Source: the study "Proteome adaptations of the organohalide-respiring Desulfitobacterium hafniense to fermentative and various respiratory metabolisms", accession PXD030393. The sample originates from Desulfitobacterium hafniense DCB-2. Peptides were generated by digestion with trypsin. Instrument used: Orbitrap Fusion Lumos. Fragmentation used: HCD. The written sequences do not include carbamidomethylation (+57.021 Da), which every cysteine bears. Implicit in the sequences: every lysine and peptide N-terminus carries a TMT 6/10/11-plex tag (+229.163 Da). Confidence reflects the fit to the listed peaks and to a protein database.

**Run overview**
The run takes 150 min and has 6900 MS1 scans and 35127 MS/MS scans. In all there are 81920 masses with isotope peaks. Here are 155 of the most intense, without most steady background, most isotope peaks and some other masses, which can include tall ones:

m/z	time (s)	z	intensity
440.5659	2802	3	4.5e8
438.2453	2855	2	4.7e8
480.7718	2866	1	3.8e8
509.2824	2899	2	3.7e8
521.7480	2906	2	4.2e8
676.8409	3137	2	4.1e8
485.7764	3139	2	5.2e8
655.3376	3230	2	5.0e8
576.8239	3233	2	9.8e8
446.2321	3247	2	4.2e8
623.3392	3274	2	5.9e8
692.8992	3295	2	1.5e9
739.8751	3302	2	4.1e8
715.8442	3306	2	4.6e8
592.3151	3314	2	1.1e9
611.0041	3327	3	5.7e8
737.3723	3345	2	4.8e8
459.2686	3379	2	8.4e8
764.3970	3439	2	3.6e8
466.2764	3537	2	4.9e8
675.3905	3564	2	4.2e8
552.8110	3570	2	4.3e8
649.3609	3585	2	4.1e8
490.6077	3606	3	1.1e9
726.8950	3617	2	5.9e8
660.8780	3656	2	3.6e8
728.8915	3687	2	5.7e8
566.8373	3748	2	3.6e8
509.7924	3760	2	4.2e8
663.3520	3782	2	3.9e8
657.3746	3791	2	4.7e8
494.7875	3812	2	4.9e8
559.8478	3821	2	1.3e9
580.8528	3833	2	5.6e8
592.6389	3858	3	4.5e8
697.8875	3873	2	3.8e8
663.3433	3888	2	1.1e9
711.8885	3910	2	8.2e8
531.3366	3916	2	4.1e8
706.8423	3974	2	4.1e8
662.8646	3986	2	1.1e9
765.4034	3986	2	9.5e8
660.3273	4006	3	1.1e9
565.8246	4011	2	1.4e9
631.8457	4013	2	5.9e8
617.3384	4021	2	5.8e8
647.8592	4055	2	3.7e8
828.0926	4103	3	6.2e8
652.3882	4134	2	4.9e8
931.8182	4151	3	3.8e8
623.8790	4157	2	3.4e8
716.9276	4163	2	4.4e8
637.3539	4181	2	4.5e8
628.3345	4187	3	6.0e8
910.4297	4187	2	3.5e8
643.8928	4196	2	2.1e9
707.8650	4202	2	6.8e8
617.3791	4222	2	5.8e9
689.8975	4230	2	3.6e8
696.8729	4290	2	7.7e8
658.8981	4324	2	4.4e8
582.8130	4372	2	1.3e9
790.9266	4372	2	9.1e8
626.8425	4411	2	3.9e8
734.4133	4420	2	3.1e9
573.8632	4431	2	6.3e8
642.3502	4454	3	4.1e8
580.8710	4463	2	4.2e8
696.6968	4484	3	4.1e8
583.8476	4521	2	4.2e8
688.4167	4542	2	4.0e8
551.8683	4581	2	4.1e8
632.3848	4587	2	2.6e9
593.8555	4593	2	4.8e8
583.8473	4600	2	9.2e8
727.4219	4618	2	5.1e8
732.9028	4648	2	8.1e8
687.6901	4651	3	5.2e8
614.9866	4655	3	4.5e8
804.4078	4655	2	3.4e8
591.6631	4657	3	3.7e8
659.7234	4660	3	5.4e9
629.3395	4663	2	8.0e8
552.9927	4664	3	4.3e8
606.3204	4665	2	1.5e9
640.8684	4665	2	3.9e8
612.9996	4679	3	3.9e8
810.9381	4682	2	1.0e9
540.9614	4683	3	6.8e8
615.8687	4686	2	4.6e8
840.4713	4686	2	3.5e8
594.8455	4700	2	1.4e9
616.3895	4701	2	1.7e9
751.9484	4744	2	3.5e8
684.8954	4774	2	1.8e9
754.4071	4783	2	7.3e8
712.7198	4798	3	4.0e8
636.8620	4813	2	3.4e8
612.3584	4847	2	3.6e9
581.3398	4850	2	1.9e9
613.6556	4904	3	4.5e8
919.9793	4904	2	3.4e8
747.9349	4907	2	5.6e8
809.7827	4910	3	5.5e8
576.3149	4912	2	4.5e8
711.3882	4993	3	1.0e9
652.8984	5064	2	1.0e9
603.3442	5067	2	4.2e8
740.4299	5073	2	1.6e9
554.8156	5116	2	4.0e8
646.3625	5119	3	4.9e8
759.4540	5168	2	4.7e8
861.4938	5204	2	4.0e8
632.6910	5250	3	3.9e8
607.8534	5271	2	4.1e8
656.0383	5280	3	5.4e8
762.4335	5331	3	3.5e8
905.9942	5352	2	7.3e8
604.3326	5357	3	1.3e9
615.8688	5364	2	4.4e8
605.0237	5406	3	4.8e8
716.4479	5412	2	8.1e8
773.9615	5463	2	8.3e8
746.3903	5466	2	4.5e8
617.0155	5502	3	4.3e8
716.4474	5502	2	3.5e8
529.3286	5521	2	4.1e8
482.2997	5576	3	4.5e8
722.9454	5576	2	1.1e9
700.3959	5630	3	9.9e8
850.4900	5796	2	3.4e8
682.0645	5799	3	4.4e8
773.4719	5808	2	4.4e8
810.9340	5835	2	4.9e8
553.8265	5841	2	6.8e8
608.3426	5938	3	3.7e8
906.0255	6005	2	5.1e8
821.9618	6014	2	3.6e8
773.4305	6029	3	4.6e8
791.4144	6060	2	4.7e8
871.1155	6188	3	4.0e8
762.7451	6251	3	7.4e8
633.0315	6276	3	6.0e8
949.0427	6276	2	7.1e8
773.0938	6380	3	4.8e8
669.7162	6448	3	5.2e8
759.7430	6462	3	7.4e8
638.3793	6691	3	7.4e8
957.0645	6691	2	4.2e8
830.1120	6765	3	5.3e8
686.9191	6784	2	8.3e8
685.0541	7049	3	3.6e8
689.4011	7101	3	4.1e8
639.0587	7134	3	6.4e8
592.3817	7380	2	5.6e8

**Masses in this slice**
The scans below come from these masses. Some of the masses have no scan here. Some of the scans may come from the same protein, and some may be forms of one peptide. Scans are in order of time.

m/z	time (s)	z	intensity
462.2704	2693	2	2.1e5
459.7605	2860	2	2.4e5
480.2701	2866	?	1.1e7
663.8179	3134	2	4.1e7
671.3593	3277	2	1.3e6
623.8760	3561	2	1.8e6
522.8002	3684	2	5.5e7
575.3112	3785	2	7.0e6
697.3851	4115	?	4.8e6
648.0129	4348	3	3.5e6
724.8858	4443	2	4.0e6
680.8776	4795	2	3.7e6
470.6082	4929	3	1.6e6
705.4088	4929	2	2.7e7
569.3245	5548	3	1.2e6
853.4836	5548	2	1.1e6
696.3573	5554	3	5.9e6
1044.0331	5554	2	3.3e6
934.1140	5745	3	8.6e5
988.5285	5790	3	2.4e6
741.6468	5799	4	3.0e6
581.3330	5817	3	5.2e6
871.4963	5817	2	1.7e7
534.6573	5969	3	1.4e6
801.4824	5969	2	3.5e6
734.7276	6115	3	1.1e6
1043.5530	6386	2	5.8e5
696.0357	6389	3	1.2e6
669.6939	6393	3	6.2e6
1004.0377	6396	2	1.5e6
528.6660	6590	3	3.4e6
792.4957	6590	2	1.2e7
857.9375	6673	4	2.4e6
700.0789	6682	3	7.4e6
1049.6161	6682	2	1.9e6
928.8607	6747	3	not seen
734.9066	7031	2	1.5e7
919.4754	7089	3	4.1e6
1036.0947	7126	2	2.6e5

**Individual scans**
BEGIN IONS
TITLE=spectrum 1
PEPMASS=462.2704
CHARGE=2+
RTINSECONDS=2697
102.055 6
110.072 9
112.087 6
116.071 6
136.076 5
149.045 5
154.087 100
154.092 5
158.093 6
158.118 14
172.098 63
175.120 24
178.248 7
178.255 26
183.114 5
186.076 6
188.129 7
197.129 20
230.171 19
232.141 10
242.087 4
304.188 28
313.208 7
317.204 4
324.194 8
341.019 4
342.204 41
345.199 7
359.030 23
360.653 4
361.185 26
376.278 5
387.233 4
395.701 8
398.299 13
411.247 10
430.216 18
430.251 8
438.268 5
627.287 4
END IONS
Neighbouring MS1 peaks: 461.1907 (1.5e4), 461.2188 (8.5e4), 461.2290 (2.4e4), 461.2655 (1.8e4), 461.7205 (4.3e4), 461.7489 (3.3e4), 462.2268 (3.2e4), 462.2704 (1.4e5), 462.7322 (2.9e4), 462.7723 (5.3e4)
Fragment assignments: nothing assigned
First choice: unknown

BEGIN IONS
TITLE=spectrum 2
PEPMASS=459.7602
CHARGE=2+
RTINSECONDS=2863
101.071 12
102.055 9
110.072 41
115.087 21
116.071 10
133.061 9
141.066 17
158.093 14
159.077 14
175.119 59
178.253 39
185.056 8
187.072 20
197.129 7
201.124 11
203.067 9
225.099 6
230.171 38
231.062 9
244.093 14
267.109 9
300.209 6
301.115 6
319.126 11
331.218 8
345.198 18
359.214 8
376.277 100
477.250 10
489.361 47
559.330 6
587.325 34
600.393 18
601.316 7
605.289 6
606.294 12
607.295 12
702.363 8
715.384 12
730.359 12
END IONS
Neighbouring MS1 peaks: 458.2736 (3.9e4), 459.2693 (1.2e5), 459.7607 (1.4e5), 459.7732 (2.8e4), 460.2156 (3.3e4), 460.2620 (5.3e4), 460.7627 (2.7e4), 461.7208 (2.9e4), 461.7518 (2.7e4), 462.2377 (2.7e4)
Fragment assignments: nothing assigned
First choice: unidentified

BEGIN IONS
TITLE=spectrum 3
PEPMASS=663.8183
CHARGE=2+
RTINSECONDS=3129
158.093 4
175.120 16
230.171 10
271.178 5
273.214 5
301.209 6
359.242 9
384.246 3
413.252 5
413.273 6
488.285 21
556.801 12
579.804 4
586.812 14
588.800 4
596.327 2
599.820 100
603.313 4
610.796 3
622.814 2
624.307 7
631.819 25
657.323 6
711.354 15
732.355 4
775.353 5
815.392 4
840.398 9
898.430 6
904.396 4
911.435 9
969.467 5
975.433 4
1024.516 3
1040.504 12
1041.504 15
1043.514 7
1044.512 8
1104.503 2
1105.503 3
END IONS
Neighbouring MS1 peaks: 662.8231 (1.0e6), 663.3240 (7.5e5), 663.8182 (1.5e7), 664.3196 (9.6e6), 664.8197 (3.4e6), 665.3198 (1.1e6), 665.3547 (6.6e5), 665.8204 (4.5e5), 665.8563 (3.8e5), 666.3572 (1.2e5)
Fragment assignments: y1 = 175.120; y3 = 359.242; y4 = 488.285; y5 = 603.313; y6 = 732.355; b1 = 301.209; y1-NH3 = 158.093; y2-NH3 = 271.178; y7-CH4SO = 815.392; b2-CH4SO = 384.246; b5-CH4SO = 775.353; b6-CH4SO = 904.396; b7-CH4SO = 975.433; a1 = 273.214; parent-CH4SO++ = 631.819; tag ion = 230.171
First choice: AM(ox)M(ox)EDEALR
Certainty: 99%
Competing matches: n/a
From: Alanine dehydrogenase (Dhaf_2068, B8FRW7)

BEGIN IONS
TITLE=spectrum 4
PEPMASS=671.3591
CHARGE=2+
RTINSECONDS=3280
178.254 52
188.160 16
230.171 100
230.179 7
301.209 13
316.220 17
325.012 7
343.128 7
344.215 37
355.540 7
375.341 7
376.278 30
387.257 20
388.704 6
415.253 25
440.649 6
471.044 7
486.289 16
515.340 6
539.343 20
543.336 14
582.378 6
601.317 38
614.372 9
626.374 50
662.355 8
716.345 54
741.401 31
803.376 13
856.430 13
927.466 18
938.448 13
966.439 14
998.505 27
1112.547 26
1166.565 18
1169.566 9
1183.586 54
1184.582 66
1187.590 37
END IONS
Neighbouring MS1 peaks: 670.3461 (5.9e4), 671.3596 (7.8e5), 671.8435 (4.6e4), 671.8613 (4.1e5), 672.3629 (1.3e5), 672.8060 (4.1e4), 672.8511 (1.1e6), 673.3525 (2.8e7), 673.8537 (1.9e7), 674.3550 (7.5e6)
Fragment assignments: y1 = 376.278; y2 = 539.343; y3 = 626.374; y4 = 741.401; y5 = 856.430; y6 = 927.466; y7 = 998.505; b1 = 344.215; b2 = 415.253; b3 = 486.289; b4 = 601.317; b5 = 716.345; b6 = 803.376; b7 = 966.439; a1 = 316.220; a2 = 387.257; a7 = 938.448; parent-H2O++ = 662.355; tag ion = 230.171
First choice: NAADDSYK
Certainty: 99%
Competing matches: n/a
From: RNA binding S1 domain protein (Dhaf_1388, B8G2C6)

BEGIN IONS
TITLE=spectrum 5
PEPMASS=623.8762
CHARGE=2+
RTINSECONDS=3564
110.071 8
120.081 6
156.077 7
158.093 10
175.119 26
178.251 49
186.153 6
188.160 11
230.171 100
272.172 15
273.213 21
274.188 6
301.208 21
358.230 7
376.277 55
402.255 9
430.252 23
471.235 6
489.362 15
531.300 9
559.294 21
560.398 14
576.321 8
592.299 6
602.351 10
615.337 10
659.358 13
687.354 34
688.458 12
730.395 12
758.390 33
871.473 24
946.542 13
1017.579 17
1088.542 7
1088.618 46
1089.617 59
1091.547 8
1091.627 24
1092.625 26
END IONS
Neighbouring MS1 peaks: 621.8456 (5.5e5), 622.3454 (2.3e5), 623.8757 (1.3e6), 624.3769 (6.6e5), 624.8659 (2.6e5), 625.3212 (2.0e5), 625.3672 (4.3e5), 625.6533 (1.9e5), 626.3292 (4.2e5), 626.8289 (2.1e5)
Fragment assignments: y1 = 376.277; y2 = 489.362; y3 = 560.398; y4 = 688.458; y6 = 946.542; b1 = 301.208; b2 = 430.252; b3 = 559.294; b4 = 687.354; b5 = 758.390; b6 = 871.473; a1 = 273.213; a2 = 402.255; a3 = 531.300; a4 = 659.358; a5 = 730.395; tag ion = 230.171
First choice: AEEQAIK
Certainty: 99%
Competing matches: n/a
From: RNA binding S1 domain protein (Dhaf_1388, B8G2C6)

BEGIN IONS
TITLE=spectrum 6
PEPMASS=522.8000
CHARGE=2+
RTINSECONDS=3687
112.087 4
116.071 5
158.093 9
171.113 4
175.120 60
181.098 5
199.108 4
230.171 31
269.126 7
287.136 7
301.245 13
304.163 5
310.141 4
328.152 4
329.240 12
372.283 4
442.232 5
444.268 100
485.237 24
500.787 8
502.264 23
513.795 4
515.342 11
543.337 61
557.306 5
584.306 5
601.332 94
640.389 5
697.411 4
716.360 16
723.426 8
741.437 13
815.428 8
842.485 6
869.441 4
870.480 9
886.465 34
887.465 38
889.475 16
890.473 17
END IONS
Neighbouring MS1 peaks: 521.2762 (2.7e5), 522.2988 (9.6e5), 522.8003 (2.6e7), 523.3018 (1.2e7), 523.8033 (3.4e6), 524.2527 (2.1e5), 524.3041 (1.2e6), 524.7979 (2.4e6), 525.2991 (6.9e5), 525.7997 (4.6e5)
Fragment assignments: y1 = 175.120; y2 = 304.163; y4 = 502.264; y5 = 601.332; y6 = 716.360; b1 = 329.240; b2 = 444.268; b3 = 543.337; b4 = 640.389; b5 = 741.437; b6 = 870.480; y1-NH3 = 158.093; y2-NH3 = 287.136; y4-NH3 = 485.237; y5-NH3 = 584.306; b5-H2O = 723.426; a1 = 301.245; a3 = 515.342; a6 = 842.485; parent-H2O++ = 513.795; int PT-CO = 171.113; int PT-H2O = 181.098; int PT = 199.108; int PTE-H2O = 310.141; int PTE = 328.152; imm(R-NH3) = 112.087; tag ion = 230.171
First choice: VDVPTER
Certainty: 99%
Competing matches: n/a
From: RNA binding S1 domain protein (Dhaf_1388, B8G2C6)

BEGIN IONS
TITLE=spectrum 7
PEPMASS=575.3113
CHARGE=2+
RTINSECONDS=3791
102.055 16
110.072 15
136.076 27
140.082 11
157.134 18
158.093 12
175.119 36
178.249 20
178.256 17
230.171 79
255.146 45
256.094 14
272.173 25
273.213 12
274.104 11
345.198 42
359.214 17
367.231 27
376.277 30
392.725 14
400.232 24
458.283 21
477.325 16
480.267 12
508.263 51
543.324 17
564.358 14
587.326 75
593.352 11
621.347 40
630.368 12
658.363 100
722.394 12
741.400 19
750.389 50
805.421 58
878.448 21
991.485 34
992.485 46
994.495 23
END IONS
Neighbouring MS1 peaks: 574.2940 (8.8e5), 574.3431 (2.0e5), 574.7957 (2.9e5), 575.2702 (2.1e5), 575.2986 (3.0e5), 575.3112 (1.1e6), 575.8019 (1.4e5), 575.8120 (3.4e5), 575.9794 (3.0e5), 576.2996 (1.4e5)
Fragment assignments: y1 = 175.119; y2 = 272.173; y3 = 400.232; y6 = 805.421; b1 = 345.198; b2 = 508.263; b3 = 621.347; b4 = 750.389; b5 = 878.448; y1-NH3 = 158.093; y2-NH3 = 255.146; a2 = 480.267; a3 = 593.352; a4 = 722.394; imm(E) = 102.055; imm(Y) = 136.076; tag ion = 230.171
First choice: DYLEQPR
Certainty: 99%
Competing matches: n/a
From: ABC transporter related (Dhaf_0275, B8G0S4)

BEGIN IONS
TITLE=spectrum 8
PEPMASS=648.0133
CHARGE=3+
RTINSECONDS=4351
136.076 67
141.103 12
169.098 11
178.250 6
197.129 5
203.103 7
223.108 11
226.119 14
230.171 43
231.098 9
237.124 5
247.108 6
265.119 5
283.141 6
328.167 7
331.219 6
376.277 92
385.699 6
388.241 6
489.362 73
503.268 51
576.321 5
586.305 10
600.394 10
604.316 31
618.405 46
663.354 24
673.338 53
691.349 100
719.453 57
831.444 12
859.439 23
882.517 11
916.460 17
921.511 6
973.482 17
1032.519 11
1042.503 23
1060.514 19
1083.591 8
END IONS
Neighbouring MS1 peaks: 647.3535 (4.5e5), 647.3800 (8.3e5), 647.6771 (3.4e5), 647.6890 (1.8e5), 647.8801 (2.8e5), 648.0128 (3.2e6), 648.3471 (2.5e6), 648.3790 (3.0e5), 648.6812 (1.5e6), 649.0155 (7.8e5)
Fragment assignments: y1 = 376.277; y2 = 489.362; y3 = 618.405; y4 = 719.453; y5 = 882.517; y8 = 1083.591; b1 = 331.219; b2 = 388.241; b3 = 503.268; b4 = 604.316; b5 = 691.349; b7 = 859.439; b8 = 916.460; b9 = 973.482; b10 = 1060.514; y3-H2O = 600.394; b4-H2O = 586.305; b5-H2O = 673.338; b10-H2O = 1042.503; a4 = 576.321; a5 = 663.354; a7 = 831.444; a10 = 1032.519; int PA-CO = 141.103; int PA = 169.098; int TE-CO = 203.103; int PAG = 226.119; int TE = 231.098; int YT-CO = 237.124; int YT-H2O = 247.108; int YT = 265.119; int PAGG = 283.141; imm(Y) = 136.076; tag ion = 230.171
First choice: TGDTSPAGGSYTELK
Certainty: 99%
Competing matches: n/a
From: N-acetylmuramoyl-L-alanine amidase (Dhaf_4484, B8FWI7)

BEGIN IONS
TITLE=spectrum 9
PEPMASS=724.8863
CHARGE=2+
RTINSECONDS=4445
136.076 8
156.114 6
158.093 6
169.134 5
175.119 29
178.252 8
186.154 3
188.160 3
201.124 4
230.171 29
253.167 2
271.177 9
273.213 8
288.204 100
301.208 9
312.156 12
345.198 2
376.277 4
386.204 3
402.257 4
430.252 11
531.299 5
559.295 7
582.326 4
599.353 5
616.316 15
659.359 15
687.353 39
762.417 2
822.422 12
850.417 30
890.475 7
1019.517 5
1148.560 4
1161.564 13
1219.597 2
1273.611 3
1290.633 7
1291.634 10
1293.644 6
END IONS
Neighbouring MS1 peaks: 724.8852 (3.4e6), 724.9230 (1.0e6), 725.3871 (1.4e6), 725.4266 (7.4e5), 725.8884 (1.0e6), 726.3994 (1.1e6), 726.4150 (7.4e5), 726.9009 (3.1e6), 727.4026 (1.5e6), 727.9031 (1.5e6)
Fragment assignments: y1 = 175.119; y2 = 288.204; y5 = 599.353; y6 = 762.417; y8 = 890.475; y9 = 1019.517; y10 = 1148.560; b1 = 301.208; b2 = 430.252; b3 = 559.295; b4 = 616.316; b5 = 687.353; b6 = 850.417; b9 = 1161.564; y1-NH3 = 158.093; y2-NH3 = 271.177; y3-NH3 = 386.204; y5-NH3 = 582.326; a1 = 273.213; a2 = 402.257; a3 = 531.299; a5 = 659.359; a6 = 822.422; int PVD = 312.156; imm(Y) = 136.076; tag ion = 230.171
First choice: AEEGAYPVDLR
Certainty: 99%
Competing matches: n/a
From: Efflux transporter, RND family, MFP subunit (Dhaf_3233, B8G1J9)

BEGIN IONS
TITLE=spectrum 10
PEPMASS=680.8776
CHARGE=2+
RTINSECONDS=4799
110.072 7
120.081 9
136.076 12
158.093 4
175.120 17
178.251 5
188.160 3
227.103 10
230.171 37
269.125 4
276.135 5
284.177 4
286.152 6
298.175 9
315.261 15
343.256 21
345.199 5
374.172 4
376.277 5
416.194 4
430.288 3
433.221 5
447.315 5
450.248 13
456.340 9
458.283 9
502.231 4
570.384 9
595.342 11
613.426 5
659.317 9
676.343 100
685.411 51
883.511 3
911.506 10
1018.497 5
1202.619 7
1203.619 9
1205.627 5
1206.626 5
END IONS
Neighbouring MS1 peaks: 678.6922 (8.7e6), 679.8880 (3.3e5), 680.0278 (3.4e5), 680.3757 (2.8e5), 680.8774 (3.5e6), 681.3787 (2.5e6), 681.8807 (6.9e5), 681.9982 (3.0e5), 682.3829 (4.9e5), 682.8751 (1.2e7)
Fragment assignments: y1 = 175.120; y3 = 450.248; y5 = 676.343; y8 = 1018.497; b1 = 343.256; b2 = 456.340; b3 = 570.384; b4 = 685.411; b6 = 911.506; y1-NH3 = 158.093; y2-NH3 = 286.152; y3-NH3 = 433.221; y5-NH3 = 659.317; a1 = 315.261; a6 = 883.511; int PE = 227.103; int FQ = 276.135; int PEF = 374.172; int PEFQ = 502.231; imm(F) = 120.081; tag ion = 230.171
First choice: LINDPEFQR
Certainty: 99%
Competing matches: n/a
From: N-acetylmuramoyl-L-alanine amidase (Dhaf_4484, B8FWI7)

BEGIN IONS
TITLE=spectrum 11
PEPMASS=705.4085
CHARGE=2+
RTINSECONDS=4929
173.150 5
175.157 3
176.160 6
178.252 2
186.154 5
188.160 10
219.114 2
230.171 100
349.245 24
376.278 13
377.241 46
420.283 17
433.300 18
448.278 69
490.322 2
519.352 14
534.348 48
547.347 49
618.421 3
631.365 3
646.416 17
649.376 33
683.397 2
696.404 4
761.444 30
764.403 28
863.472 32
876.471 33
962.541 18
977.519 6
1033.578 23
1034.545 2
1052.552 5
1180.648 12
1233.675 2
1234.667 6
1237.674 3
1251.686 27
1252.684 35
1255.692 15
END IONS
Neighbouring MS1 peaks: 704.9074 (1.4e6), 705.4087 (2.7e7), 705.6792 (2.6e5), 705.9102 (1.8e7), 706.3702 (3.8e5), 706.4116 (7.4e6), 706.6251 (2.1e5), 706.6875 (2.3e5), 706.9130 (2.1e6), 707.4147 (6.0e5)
Fragment assignments: y1 = 376.278; y2 = 433.300; y3 = 534.348; y4 = 649.376; y5 = 764.403; y6 = 863.472; y7 = 962.541; y8 = 1033.578; b1 = 377.241; b2 = 448.278; b3 = 547.347; b4 = 646.416; b5 = 761.444; b6 = 876.471; b7 = 977.519; b8 = 1034.545; y4-H2O = 631.365; a1 = 349.245; a2 = 420.283; a3 = 519.352; a4 = 618.421; parent-H2O++ = 696.404; tag ion = 230.171
First choice: FAVVDDTGK
Certainty: 99%
Competing matches: n/a
From: RNA binding S1 domain protein (Dhaf_1388, B8G2C6)

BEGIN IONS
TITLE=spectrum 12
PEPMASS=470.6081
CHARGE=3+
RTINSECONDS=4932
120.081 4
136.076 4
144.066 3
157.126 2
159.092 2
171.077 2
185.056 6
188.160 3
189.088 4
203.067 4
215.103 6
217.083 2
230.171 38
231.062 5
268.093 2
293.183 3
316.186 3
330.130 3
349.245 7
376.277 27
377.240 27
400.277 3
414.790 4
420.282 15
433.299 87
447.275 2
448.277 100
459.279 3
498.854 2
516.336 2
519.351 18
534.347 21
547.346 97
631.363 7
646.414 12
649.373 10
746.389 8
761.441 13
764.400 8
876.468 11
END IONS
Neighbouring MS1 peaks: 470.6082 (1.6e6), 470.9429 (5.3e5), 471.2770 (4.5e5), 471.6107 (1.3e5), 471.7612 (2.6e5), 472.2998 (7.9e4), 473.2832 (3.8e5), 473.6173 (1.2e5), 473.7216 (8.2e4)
Same neutral mass as scan 11, at another charge and at about the same time. The peaks in common include that scan's b4, b5, b6, y1, y2, y3, y4 and y5.
Fragment assignments: y1 = 376.277; y2 = 433.299; y3 = 534.347; y4 = 649.373; y5 = 764.400; b1 = 377.240; b2 = 448.277; b3 = 547.346; b4 = 646.414; b5 = 761.441; b6 = 876.468; y3-H2O = 516.336; y4-H2O = 631.363; y4-H2O++ = 316.186; y5-H2O = 746.389; a1 = 349.245; a2 = 420.282; a3 = 519.351; int DT-CO = 189.088; int DD-CO = 203.067; int VD = 215.103; int DT = 217.083; int DD = 231.062; int VDD = 330.130; imm(F) = 120.081; tag ion = 230.171
First choice: FAVVDDTGK
Certainty: 99%
Competing matches: n/a
From: RNA binding S1 domain protein (Dhaf_1388, B8G2C6)

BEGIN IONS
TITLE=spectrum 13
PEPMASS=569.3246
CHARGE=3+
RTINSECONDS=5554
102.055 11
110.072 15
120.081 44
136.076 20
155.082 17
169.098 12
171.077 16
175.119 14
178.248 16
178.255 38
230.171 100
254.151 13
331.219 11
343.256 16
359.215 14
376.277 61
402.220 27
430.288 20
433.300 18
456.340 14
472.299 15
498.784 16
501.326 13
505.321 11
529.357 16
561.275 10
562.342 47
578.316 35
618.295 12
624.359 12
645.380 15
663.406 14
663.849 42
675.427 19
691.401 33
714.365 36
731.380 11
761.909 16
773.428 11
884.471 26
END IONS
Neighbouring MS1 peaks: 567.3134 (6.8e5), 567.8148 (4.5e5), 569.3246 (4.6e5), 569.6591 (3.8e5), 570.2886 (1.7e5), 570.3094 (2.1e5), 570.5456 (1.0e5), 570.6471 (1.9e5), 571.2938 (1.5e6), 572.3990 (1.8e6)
Fragment assignments: y1 = 376.277; y2 = 505.321; y3 = 562.342; y4 = 675.427; b2 = 402.220; b5 = 714.365; b7 = 884.471; imm(E) = 102.055; imm(F) = 120.081; tag ion = 230.171
First choice: GDPSQLGFLGEK
Certainty: 99%
Competing matches: n/a
From: Chromosomal replication initiator DnaA domain protein (Dhaf_2996, B8FYU6)

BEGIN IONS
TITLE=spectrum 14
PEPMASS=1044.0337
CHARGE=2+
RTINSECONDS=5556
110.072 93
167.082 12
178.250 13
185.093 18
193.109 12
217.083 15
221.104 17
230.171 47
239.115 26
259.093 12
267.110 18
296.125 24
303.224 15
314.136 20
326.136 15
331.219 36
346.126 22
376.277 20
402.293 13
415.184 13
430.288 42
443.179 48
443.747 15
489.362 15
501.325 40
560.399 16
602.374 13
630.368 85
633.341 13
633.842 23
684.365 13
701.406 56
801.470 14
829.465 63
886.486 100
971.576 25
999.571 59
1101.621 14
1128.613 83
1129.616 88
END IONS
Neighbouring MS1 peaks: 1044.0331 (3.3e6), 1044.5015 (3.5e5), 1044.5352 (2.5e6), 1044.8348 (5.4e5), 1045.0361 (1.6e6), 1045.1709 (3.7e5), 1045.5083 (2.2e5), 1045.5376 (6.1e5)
Fragment assignments: b1 = 331.219; b2 = 430.288; b3 = 501.325; b4 = 630.368; b5 = 701.406; b6 = 829.465; b7 = 886.486; b8 = 999.571; b9 = 1128.613; b10++ = 633.341; a1 = 303.224; a2 = 402.293; a4 = 602.374; a6 = 801.470; a8 = 971.576; int PS-H2O = 167.082; int PS = 185.093; int SE = 217.083; int HT-H2O = 221.104; int HT = 239.115; int EE = 259.093; int EH = 267.110; int PSE-H2O = 296.125; int PSE = 314.136; int SEE = 346.126; int TPSE = 415.184; int PSEE = 443.179; imm(H) = 110.072; tag ion = 230.171; b9 isotope = 1129.616
First choice: TVAEAQGLEHTPSEELF
Certainty: 99%
Competing matches: n/a
From: Alanine dehydrogenase (Dhaf_2068, B8FRW7)

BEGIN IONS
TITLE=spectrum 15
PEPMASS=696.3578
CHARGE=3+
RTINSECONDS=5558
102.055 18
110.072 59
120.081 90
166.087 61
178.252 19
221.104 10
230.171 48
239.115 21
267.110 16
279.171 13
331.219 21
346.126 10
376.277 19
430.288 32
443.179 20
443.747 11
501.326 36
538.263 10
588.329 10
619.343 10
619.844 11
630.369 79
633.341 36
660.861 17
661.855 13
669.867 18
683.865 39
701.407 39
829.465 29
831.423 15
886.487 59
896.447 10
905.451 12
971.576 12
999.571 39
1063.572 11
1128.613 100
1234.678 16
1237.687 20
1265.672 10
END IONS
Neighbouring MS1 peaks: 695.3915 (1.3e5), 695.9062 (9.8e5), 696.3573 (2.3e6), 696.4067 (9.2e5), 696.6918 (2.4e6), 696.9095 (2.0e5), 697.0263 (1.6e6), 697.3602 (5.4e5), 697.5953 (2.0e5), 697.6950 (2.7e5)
The same neutral mass as scan 14, at another charge and at about the same time. The peaks in common include that scan's b3, b4, b5, b6, b7, b8, b9 and b10++.
Fragment assignments: y1 = 166.087; y2 = 279.171; b1 = 331.219; b2 = 430.288; b3 = 501.326; b4 = 630.369; b5 = 701.407; b6 = 829.465; b7 = 886.487; b8 = 999.571; b9 = 1128.613; b10 = 1265.672; b10++ = 633.341; b11++ = 683.865; b14-H2O++ = 831.423; a8 = 971.576; a10 = 1237.687; int HT-H2O = 221.104; int HT = 239.115; int EH = 267.110; int SEE = 346.126; int PSEE = 443.179; imm(E) = 102.055; imm(H) = 110.072; imm(F) = 120.081; tag ion = 230.171
First choice: TVAEAQGLEHTPSEELF
Certainty: 99%
Competing matches: n/a
From: Alanine dehydrogenase (Dhaf_2068, B8FRW7)

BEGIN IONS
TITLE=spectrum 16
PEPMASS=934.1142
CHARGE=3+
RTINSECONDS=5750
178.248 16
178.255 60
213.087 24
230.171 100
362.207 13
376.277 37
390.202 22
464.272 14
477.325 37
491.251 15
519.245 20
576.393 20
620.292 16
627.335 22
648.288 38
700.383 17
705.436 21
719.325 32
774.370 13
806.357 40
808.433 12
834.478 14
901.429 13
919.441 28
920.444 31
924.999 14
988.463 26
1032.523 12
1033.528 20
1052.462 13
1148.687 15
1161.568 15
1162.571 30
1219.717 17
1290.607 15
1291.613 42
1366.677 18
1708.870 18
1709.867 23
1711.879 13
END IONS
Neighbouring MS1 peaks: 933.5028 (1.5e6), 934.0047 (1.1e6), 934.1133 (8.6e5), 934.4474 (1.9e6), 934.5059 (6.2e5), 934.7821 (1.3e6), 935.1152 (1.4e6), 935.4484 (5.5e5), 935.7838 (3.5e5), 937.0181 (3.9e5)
Fragment assignments: y7 = 808.433; y12 = 1366.677; b2 = 464.272; b3 = 627.335; b4 = 774.370; b6 = 1052.462; b6-CH4SO = 988.463; tag ion = 230.171
First choice: AYYM(ox)YDAPDVPTCSIVVTGYNR
Certainty: 90%
Competing matches: n/a
From: Glycosyl transferase family 2 (Dhaf_4180, B8FTU6)

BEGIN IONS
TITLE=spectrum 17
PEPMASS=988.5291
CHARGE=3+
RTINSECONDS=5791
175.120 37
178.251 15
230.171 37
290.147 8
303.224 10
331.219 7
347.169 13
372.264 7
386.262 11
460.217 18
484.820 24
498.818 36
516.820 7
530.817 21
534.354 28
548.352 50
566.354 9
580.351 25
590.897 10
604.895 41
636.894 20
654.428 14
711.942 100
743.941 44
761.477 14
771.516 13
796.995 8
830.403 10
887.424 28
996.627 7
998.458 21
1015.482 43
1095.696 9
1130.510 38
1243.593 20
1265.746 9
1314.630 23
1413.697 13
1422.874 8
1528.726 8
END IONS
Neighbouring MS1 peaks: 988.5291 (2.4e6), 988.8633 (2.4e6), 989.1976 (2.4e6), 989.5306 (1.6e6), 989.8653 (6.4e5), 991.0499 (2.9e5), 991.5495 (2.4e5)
Fragment assignments: y1 = 175.120; y2 = 290.147; b1 = 331.219; b6++ = 530.817; b7++ = 580.351; b8++ = 636.894; b10++ = 743.941; y4-CH4SO = 460.217; y8-CH4SO = 830.403; y9-CH4SO = 887.424; y10-CH4SO = 1015.482; y11-CH4SO = 1130.510; y12-CH4SO = 1243.593; y13-CH4SO = 1314.630; y14-CH4SO = 1413.697; y15-CH4SO = 1528.726; b3-CH4SO = 771.516; b6-CH4SO = 996.627; b7-CH4SO = 1095.696; b10-CH4SO = 1422.874; a1 = 303.224; tag ion = 230.171
First choice: TM(ox)KPGAVLVDVAIDQGGAIESM(ox)DR
Certainty: 90%
Competing matches: n/a
From: Alanine dehydrogenase (Dhaf_2068, B8FRW7)

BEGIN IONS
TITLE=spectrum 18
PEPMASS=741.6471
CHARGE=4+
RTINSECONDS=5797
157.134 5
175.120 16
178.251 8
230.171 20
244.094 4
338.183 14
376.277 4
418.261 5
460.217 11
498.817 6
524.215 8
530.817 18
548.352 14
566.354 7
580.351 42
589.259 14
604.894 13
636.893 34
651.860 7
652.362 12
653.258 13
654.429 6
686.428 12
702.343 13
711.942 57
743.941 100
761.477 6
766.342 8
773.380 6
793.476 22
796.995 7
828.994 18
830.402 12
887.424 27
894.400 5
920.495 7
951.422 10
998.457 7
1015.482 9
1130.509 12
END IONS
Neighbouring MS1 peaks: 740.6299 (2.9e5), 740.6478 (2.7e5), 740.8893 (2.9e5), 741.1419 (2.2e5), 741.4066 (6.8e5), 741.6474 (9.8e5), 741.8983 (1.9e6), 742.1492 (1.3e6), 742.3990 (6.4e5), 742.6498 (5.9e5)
Same neutral mass as scan 17, at another charge and at about the same time. Shared peaks include that scan's b6++, b7++, b8++, b10++ and y1.
Fragment assignments: y1 = 175.120; y4 = 524.215; y5 = 653.258; y6 = 766.342; y8 = 894.400; y9 = 951.422; b3++ = 418.261; b6++ = 530.817; b7++ = 580.351; b8++ = 636.893; b9++ = 686.428; b10++ = 743.941; b11++ = 793.476; b12++ = 828.994; y4-CH4SO = 460.217; y5-CH4SO = 589.259; y6-CH4SO = 702.343; y7-CH4SO = 773.380; y8-CH4SO = 830.402; y9-CH4SO = 887.424; y10-CH4SO = 1015.482; y11-CH4SO = 1130.509; int DQ = 244.094; tag ion = 230.171
First choice: TM(ox)KPGAVLVDVAIDQGGAIESM(ox)DR
Certainty: 99%
Competing matches: n/a
From: Alanine dehydrogenase (Dhaf_2068, B8FRW7)

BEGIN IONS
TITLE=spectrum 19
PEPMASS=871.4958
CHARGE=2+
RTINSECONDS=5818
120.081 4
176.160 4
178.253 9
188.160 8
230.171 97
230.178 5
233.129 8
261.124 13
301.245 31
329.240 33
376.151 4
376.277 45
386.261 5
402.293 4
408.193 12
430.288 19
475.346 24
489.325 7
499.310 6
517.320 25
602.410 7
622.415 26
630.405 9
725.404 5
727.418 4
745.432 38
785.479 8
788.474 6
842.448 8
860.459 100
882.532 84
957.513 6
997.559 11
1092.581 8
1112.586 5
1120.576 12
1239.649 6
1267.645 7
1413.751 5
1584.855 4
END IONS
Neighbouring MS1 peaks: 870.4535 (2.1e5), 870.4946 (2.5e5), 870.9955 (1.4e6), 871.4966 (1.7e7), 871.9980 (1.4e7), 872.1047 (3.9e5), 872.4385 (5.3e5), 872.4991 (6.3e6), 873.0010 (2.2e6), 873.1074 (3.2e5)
Fragment assignments: y1 = 376.277; y2 = 475.346; y3 = 622.415; y4 = 785.479; y5 = 882.532; y6 = 997.559; y7 = 1112.586; y10 = 1413.751; b1 = 329.240; b2 = 430.288; b3 = 517.320; b4 = 630.405; b5 = 745.432; b6 = 860.459; b7 = 957.513; b8 = 1120.576; b9 = 1267.645; b3-H2O = 499.310; b5-H2O = 727.418; b6-H2O = 842.448; a1 = 301.245; a2 = 402.293; a3 = 489.325; a4 = 602.410; a8 = 1092.581; a9 = 1239.649; int PY-CO = 233.129; int PY = 261.124; int DPY = 376.151; int PYF = 408.193; imm(F) = 120.081; tag ion = 230.171
First choice: VTSLDDPYFVK
Certainty: 99%
Competing matches: n/a
From: Alanine dehydrogenase (Dhaf_2068, B8FRW7)

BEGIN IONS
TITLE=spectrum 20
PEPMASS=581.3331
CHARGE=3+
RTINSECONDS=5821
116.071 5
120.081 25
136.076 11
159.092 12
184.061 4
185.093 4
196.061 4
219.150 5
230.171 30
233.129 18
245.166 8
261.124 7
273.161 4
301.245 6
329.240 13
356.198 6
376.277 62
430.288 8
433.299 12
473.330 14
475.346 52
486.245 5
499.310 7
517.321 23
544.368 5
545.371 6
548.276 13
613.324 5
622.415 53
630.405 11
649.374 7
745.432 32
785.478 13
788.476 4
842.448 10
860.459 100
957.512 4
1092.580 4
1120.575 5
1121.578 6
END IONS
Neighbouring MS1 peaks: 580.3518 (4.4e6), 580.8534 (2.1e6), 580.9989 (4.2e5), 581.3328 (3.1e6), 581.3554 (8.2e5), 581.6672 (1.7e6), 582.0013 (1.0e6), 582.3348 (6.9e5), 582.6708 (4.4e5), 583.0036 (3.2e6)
Same neutral mass as scan 19, in a different charge state and at about the same time. Recurring here: that scan's b5, b6, b7, b8, y1, y2, y3 and y4.
Fragment assignments: y1 = 376.277; y2 = 475.346; y3 = 622.415; y4 = 785.478; b1 = 329.240; b2 = 430.288; b3 = 517.321; b4 = 630.405; b5 = 745.432; b6 = 860.459; b7 = 957.512; b8 = 1120.575; b3-H2O = 499.310; b6-H2O = 842.448; a1 = 301.245; a8 = 1092.580; int PY-CO = 233.129; int PY = 261.124; imm(F) = 120.081; imm(Y) = 136.076; tag ion = 230.171; b8 isotope = 1121.578
First choice: VTSLDDPYFVK
Certainty: 99%
Competing matches: n/a
From: Alanine dehydrogenase (Dhaf_2068, B8FRW7)

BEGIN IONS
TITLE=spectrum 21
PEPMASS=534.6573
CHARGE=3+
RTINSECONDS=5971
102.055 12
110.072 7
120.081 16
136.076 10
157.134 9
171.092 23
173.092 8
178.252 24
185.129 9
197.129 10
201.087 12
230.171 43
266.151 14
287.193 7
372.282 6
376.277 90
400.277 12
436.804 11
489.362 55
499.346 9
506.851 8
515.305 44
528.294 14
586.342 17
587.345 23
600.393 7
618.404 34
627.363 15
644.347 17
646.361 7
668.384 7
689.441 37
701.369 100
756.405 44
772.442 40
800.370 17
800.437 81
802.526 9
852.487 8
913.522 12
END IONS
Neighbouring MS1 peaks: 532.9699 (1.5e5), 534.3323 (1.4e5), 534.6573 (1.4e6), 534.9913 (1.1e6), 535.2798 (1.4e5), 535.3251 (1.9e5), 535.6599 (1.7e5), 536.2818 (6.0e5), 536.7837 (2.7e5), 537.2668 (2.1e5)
Fragment assignments: y1 = 376.277; y2 = 489.362; y3 = 618.404; y4 = 689.441; y5 = 802.526; b1 = 287.193; b2 = 400.277; b3 = 515.305; b4 = 644.347; b5 = 701.369; b6 = 800.437; b7 = 913.522; y3-H2O = 600.393; a2 = 372.282; a6 = 772.442; int LA-CO = 157.134; int AE-CO = 173.092; int LA = 185.129; int AE = 201.087; imm(E) = 102.055; tag ion = 230.171
First choice: GLDEGVLAEIK
Certainty: 99%
Competing matches: n/a
From: N-acetylmuramoyl-L-alanine amidase (Dhaf_4484, B8FWI7)

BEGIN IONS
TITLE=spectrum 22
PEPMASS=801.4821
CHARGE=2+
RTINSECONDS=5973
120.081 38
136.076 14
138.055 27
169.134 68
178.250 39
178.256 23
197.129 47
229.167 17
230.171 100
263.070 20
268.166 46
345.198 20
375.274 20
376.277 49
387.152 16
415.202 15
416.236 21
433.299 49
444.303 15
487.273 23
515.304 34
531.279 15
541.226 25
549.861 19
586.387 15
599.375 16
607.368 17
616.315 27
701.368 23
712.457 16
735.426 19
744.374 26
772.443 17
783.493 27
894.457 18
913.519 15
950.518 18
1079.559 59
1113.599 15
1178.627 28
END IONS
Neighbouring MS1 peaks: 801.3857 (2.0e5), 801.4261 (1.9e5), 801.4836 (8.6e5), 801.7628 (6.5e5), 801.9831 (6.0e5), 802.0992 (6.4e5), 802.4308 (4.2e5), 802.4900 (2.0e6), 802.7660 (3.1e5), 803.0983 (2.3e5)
Same neutral mass as scan 21, at another charge and at about the same time. Recurring here: that scan's b3, b5, b7 and y1.
Fragment assignments: y1 = 376.277; b3 = 515.304; b5 = 701.368; b7 = 913.519; b9 = 1113.599; tag ion = 230.171
First choice: GLDEGVLAEIK
Certainty: 90%
Competing matches: n/a
From: N-acetylmuramoyl-L-alanine amidase (Dhaf_4484, B8FWI7)

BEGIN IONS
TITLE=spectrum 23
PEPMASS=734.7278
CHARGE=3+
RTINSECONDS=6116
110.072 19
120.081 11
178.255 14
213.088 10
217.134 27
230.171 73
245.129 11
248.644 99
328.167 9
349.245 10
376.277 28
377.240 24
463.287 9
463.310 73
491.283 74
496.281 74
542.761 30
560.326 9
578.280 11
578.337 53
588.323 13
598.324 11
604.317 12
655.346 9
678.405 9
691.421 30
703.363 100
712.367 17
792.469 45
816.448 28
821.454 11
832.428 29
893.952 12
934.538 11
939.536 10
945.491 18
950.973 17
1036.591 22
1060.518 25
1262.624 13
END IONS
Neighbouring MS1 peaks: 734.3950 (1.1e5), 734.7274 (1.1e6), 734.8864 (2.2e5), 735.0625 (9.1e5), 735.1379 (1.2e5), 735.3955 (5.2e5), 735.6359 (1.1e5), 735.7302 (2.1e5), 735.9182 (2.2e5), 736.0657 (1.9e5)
Fragment assignments: y6 = 821.454; y7 = 934.538; b4 = 604.317; b6 = 832.428; b8++ = 542.761; b9++ = 578.280; imm(H) = 110.072; tag ion = 230.171
First choice: TDSALDHDALLLYLQER
Certainty: 90%
Competing matches: n/a
From: Chromosomal replication initiator DnaA domain protein (Dhaf_2996, B8FYU6)

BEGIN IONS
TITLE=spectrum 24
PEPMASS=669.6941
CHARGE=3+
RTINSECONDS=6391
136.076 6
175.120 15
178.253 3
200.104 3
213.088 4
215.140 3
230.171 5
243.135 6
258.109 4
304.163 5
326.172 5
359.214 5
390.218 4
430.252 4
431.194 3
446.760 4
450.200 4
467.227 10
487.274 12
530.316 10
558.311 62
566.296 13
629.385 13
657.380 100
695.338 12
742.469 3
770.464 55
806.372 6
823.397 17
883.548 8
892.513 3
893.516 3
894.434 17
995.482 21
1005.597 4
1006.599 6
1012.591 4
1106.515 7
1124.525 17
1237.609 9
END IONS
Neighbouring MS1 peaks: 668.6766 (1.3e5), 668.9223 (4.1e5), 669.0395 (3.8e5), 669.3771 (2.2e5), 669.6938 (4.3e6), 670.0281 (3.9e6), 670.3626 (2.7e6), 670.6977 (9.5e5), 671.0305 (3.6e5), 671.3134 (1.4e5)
Fragment assignments: y1 = 175.120; y2 = 304.163; y3 = 467.227; y4 = 566.296; y5 = 695.338; y6 = 823.397; y7 = 894.434; y8 = 995.482; y9 = 1124.525; y10 = 1237.609; b1 = 359.214; b2 = 430.252; b3 = 487.274; b4 = 558.311; b5 = 657.380; b6 = 770.464; b7 = 883.548; b8 = 1012.591; y3-NH3 = 450.200; y6-NH3 = 806.372; y9-H2O = 1106.515; a4 = 530.316; a5 = 629.385; a6 = 742.469; int AQ = 200.104; int LE-CO = 215.140; int LE = 243.135; int QE = 258.109; imm(Y) = 136.076; tag ion = 230.171
First choice: EAGAVILETAQEVYER
Certainty: 99%
Competing matches: n/a
From: Alanine dehydrogenase (Dhaf_2068, B8FRW7)

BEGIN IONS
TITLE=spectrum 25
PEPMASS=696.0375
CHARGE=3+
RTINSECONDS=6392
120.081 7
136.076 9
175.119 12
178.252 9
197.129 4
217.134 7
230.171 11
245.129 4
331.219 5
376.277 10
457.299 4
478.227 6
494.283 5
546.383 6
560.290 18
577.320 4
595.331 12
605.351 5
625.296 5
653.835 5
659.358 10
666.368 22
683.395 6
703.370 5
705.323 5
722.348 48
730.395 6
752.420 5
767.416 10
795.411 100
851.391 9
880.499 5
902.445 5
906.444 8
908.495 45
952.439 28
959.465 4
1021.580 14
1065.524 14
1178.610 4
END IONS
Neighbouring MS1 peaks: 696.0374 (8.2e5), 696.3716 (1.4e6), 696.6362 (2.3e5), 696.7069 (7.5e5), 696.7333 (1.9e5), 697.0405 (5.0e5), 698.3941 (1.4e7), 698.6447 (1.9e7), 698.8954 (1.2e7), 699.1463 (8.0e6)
Fragment assignments: y1 = 175.119; y4 = 478.227; y5 = 625.296; y6 = 722.348; y7 = 851.391; y8 = 952.439; y9 = 1065.524; y10 = 1178.610; b1 = 331.219; b2 = 494.283; b3 = 595.331; b4 = 666.368; b5 = 795.411; b6 = 908.495; b7 = 1021.580; y6-NH3 = 705.323; b3-H2O = 577.320; a5 = 767.416; a6 = 880.499; int PF-CO = 217.134; int PF = 245.129; imm(F) = 120.081; imm(Y) = 136.076; tag ion = 230.171
First choice: TYTAEILITEPFSSER
Certainty: 99%
Competing matches: n/a
From: Efflux transporter, RND family, MFP subunit (Dhaf_3233, B8G1J9)

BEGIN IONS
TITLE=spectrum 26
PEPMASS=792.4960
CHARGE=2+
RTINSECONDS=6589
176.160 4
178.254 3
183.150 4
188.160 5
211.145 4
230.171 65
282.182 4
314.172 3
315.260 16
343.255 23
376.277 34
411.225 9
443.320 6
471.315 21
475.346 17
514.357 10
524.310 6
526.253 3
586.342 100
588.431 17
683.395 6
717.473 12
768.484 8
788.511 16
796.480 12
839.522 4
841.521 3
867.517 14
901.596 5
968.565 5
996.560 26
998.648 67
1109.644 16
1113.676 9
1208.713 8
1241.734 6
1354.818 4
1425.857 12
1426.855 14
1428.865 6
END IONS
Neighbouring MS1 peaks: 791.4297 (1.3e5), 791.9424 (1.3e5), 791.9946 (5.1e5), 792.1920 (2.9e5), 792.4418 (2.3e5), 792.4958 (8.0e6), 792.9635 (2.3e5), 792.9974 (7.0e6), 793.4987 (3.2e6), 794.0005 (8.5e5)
Fragment assignments: y1 = 376.277; y2 = 475.346; y3 = 588.431; y4 = 717.473; y5 = 788.511; y6 = 901.596; y7 = 998.648; y8 = 1113.676; y9 = 1241.734; b1 = 343.255; b2 = 471.315; b3 = 586.342; b4 = 683.395; b5 = 796.480; b6 = 867.517; b7 = 996.560; b8 = 1109.644; b9 = 1208.713; a1 = 315.260; a2 = 443.320; a5 = 768.484; a6 = 839.522; a7 = 968.565; int PL-CO = 183.150; int PL = 211.145; int PLA = 282.182; int LAE = 314.172; int PLAE = 411.225; int PLAEL = 524.310; tag ion = 230.171
First choice: LQDPLAELVK
Certainty: 99%
Competing matches: n/a
From: RNA binding S1 domain protein (Dhaf_1388, B8G2C6)

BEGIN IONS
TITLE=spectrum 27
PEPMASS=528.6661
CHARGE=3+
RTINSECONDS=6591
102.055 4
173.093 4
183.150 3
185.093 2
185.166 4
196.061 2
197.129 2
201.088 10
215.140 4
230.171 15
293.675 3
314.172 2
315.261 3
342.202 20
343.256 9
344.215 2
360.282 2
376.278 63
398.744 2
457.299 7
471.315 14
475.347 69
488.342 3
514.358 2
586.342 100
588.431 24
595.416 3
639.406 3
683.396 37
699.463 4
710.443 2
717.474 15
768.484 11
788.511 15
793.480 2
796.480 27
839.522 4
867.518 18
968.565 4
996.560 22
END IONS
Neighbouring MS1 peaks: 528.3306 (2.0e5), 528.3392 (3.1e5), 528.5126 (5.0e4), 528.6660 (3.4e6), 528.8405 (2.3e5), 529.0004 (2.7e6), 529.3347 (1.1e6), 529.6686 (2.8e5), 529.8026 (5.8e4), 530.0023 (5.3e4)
The same neutral mass as scan 26, in a different charge state and at about the same time. Recurring here: scan 26's b5, b6, b7, y1, y2, y3, y4 and y5.
Fragment assignments: y1 = 376.278; y2 = 475.347; y3 = 588.431; y4 = 717.474; y5 = 788.511; b1 = 343.256; b2 = 471.315; b3 = 586.342; b4 = 683.396; b5 = 796.480; b6 = 867.518; b7 = 996.560; y4-H2O = 699.463; a1 = 315.261; a5 = 768.484; a6 = 839.522; a7 = 968.565; int AE-CO = 173.093; int AE = 201.088; int LAE = 314.172; int ELV = 342.202; imm(E) = 102.055; tag ion = 230.171
First choice: LQDPLAELVK
Certainty: 99%
Competing matches: n/a
From: RNA binding S1 domain protein (Dhaf_1388, B8G2C6)

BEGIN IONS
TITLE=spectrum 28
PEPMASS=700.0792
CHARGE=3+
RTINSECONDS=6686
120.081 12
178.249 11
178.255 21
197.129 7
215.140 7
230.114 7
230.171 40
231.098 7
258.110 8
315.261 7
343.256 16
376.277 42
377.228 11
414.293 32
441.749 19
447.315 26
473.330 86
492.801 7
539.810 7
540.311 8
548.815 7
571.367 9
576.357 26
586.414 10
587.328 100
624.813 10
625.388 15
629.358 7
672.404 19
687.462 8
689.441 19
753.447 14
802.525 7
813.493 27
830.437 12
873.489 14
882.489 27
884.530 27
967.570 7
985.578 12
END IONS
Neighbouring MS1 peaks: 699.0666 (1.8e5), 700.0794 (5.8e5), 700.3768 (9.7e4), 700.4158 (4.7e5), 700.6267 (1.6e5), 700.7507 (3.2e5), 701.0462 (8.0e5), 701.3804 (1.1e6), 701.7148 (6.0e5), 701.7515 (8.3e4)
Fragment assignments: y1 = 376.277; y2 = 447.315; y3 = 576.357; y4 = 689.441; y5 = 802.525; b1 = 343.256; b2 = 414.293; b4 = 625.388; b5 = 753.447; b6 = 882.489; y7-NH3 = 985.578; y7-H2O++ = 492.801; a1 = 315.261; tag ion = 230.171
First choice: LAPNQELTEALLEAK
Certainty: 99%
Competing matches: n/a
From: Alanine dehydrogenase (Dhaf_2068, B8FRW7)

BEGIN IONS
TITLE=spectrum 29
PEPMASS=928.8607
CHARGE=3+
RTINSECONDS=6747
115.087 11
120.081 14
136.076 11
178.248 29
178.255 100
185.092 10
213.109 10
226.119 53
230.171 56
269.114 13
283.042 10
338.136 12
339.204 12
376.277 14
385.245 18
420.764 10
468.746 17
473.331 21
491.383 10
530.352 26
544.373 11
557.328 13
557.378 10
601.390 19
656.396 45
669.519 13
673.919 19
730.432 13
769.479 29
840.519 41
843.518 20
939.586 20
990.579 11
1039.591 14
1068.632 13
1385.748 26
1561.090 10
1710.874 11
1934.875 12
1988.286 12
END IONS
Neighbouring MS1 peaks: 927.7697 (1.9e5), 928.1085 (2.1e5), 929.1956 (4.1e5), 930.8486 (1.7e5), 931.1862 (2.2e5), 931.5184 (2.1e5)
Fragment assignments: y1 = 376.277; y2 = 473.331; y3 = 530.352; y4 = 601.390; y5 = 730.432; y6 = 843.518; y7 = 990.579; b4 = 557.328; b5 = 656.396; b6 = 769.479; b7 = 840.519; b8 = 939.586; b9 = 1068.632; b12 = 1385.748; int AGP = 226.119; int PQI = 339.204; imm(F) = 120.081; tag ion = 230.171
First choice: GQAAVLAVETTDPQIAFIEAGPK
Certainty: 99%
Competing matches: n/a
From: Uncharacterized protein (Dhaf_2142, B8FS38)

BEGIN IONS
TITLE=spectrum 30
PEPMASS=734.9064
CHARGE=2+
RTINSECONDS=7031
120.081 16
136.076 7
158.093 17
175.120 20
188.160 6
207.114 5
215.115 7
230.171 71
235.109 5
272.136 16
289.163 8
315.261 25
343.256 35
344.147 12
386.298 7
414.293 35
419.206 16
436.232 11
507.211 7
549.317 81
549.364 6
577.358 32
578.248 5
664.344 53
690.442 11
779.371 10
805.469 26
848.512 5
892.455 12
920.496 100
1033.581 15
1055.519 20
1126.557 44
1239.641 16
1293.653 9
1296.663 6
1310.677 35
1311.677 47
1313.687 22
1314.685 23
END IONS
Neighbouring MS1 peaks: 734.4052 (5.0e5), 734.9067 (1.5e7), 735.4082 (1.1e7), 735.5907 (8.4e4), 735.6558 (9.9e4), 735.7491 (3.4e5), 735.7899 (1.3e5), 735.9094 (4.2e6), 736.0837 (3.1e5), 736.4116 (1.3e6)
Fragment assignments: y1 = 175.120; y3 = 289.163; y4 = 436.232; y5 = 549.317; y6 = 664.344; y7 = 779.371; y8 = 892.455; y9 = 1055.519; y10 = 1126.557; b1 = 343.256; b2 = 414.293; b3 = 577.358; b4 = 690.442; b5 = 805.469; b6 = 920.496; b7 = 1033.581; y1-NH3 = 158.093; y2-NH3 = 215.115; y3-NH3 = 272.136; y4-NH3 = 419.206; a1 = 315.261; a2 = 386.298; a3 = 549.364; int AY-CO = 207.114; int AY = 235.109; int LDD = 344.147; int YLDD = 507.211; imm(F) = 120.081; imm(Y) = 136.076; tag ion = 230.171
First choice: LAYLDDIFGGR
Certainty: 99%
Competing matches: n/a
From: Alanine dehydrogenase (Dhaf_2068, B8FRW7)

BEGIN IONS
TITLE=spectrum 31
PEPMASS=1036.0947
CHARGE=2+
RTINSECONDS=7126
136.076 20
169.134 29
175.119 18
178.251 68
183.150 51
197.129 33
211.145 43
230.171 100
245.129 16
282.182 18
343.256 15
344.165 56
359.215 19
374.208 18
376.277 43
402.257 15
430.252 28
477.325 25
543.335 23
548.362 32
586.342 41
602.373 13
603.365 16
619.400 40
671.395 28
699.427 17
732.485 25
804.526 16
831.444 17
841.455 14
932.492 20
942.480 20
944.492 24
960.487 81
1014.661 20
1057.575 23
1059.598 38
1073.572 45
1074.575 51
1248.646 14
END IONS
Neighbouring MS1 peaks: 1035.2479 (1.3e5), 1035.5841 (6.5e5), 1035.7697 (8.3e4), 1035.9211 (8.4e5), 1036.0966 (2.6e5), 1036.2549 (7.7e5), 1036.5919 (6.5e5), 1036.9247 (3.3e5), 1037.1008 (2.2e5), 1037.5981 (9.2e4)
Fragment assignments: y1 = 175.119; y5 = 603.365; y10 = 1059.598; b1 = 359.215; b2 = 430.252; b3 = 543.335; b4 = 671.395; y5-NH3 = 586.342; y6-NH3 = 699.427; a2 = 402.257; tag ion = 230.171
First choice: EAIQLLDAGNTIPFIAR
Certainty: 90%
Competing matches: n/a
From: RNA binding S1 domain protein (Dhaf_1388, B8G2C6)

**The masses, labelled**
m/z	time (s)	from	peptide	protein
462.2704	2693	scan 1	no label	-
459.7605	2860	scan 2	no label	-
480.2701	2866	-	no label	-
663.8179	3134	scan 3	AM(ox)M(ox)EDEALR	Alanine dehydrogenase (B8FRW7)
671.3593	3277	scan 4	NAADDSYK	RNA binding S1 domain protein (B8G2C6)
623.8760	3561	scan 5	AEEQAIK	RNA binding S1 domain protein (B8G2C6)
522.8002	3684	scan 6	VDVPTER	RNA binding S1 domain protein (B8G2C6)
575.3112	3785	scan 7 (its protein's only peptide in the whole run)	DYLEQPR	ABC transporter related (B8G0S4) (rests on one peptide)
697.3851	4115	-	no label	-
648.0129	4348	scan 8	TGDTSPAGGSYTELK	N-acetylmuramoyl-L-alanine amidase (B8FWI7)
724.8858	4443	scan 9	AEEGAYPVDLR	Efflux transporter, RND family, MFP subunit (B8G1J9)
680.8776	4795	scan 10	LINDPEFQR	N-acetylmuramoyl-L-alanine amidase (B8FWI7)
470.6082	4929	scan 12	FAVVDDTGK	RNA binding S1 domain protein (B8G2C6)
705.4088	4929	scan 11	FAVVDDTGK	RNA binding S1 domain protein (B8G2C6)
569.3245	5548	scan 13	GDPSQLGFLGEK	Chromosomal replication initiator DnaA domain protein (B8FYU6)
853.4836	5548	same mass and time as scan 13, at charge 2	GDPSQLGFLGEK	Chromosomal replication initiator DnaA domain protein (B8FYU6)
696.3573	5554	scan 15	TVAEAQGLEHTPSEELF	Alanine dehydrogenase (B8FRW7)
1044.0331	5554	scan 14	TVAEAQGLEHTPSEELF	Alanine dehydrogenase (B8FRW7)
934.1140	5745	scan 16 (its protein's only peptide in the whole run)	AYYM(ox)YDAPDVPTCSIVVTGYNR	Glycosyl transferase family 2 (B8FTU6) (rests on one peptide)
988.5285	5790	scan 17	TM(ox)KPGAVLVDVAIDQGGAIESM(ox)DR	Alanine dehydrogenase (B8FRW7)
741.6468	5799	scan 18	TM(ox)KPGAVLVDVAIDQGGAIESM(ox)DR	Alanine dehydrogenase (B8FRW7)
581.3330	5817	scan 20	VTSLDDPYFVK	Alanine dehydrogenase (B8FRW7)
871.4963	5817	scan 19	VTSLDDPYFVK	Alanine dehydrogenase (B8FRW7)
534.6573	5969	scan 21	GLDEGVLAEIK	N-acetylmuramoyl-L-alanine amidase (B8FWI7)
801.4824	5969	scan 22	GLDEGVLAEIK	N-acetylmuramoyl-L-alanine amidase (B8FWI7)
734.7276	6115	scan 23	TDSALDHDALLLYLQER	Chromosomal replication initiator DnaA domain protein (B8FYU6)
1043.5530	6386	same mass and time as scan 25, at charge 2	TYTAEILITEPFSSER	Efflux transporter, RND family, MFP subunit (B8G1J9)
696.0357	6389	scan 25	TYTAEILITEPFSSER	Efflux transporter, RND family, MFP subunit (B8G1J9)
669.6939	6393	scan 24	EAGAVILETAQEVYER	Alanine dehydrogenase (B8FRW7)
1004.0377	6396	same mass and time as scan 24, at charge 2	EAGAVILETAQEVYER	Alanine dehydrogenase (B8FRW7)
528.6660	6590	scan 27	LQDPLAELVK	RNA binding S1 domain protein (B8G2C6)
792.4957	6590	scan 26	LQDPLAELVK	RNA binding S1 domain protein (B8G2C6)
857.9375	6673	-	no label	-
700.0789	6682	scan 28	LAPNQELTEALLEAK	Alanine dehydrogenase (B8FRW7)
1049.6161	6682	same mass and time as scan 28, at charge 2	LAPNQELTEALLEAK	Alanine dehydrogenase (B8FRW7)
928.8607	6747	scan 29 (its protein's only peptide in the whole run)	GQAAVLAVETTDPQIAFIEAGPK	Uncharacterized protein (B8FS38) (rests on one peptide)
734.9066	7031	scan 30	LAYLDDIFGGR	Alanine dehydrogenase (B8FRW7)
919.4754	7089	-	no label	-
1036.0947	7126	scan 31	EAIQLLDAGNTIPFIAR	RNA binding S1 domain protein (B8G2C6)

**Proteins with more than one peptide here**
- Scans 3, 14, 15, 17, 18, 19, 20, 24, 28 and 30: 7 peptides of Alanine dehydrogenase (Dhaf_2068, B8FRW7). These scans cover residues 52-67, 97-111, 204-214, 257-291, 333-341 and 355-371 of its 371 residues.
- Scans 4, 5, 6, 11, 12, 26, 27 and 31: 6 peptides of RNA binding S1 domain protein (Dhaf_1388, B8G2C6). These scans cover residues 20-36, 235-241, 262-269, 288-294, 327-335 and 436-445 of its 721 residues.
- Scans 8, 10, 21 and 22: 3 peptides of N-acetylmuramoyl-L-alanine amidase (Dhaf_4484, B8FWI7). These scans cover residues 93-103, 405-419 and 519-527 of its 543 residues.
- Scans 9 and 25: 2 peptides of Efflux transporter, RND family, MFP subunit (Dhaf_3233, B8G1J9). These scans cover residues 43-53 and 253-268 of its 361 residues.
- Scans 13 and 23: 2 peptides of Chromosomal replication initiator DnaA domain protein (Dhaf_2996, B8FYU6). These scans cover residues 126-137 and 205-221 of its 329 residues.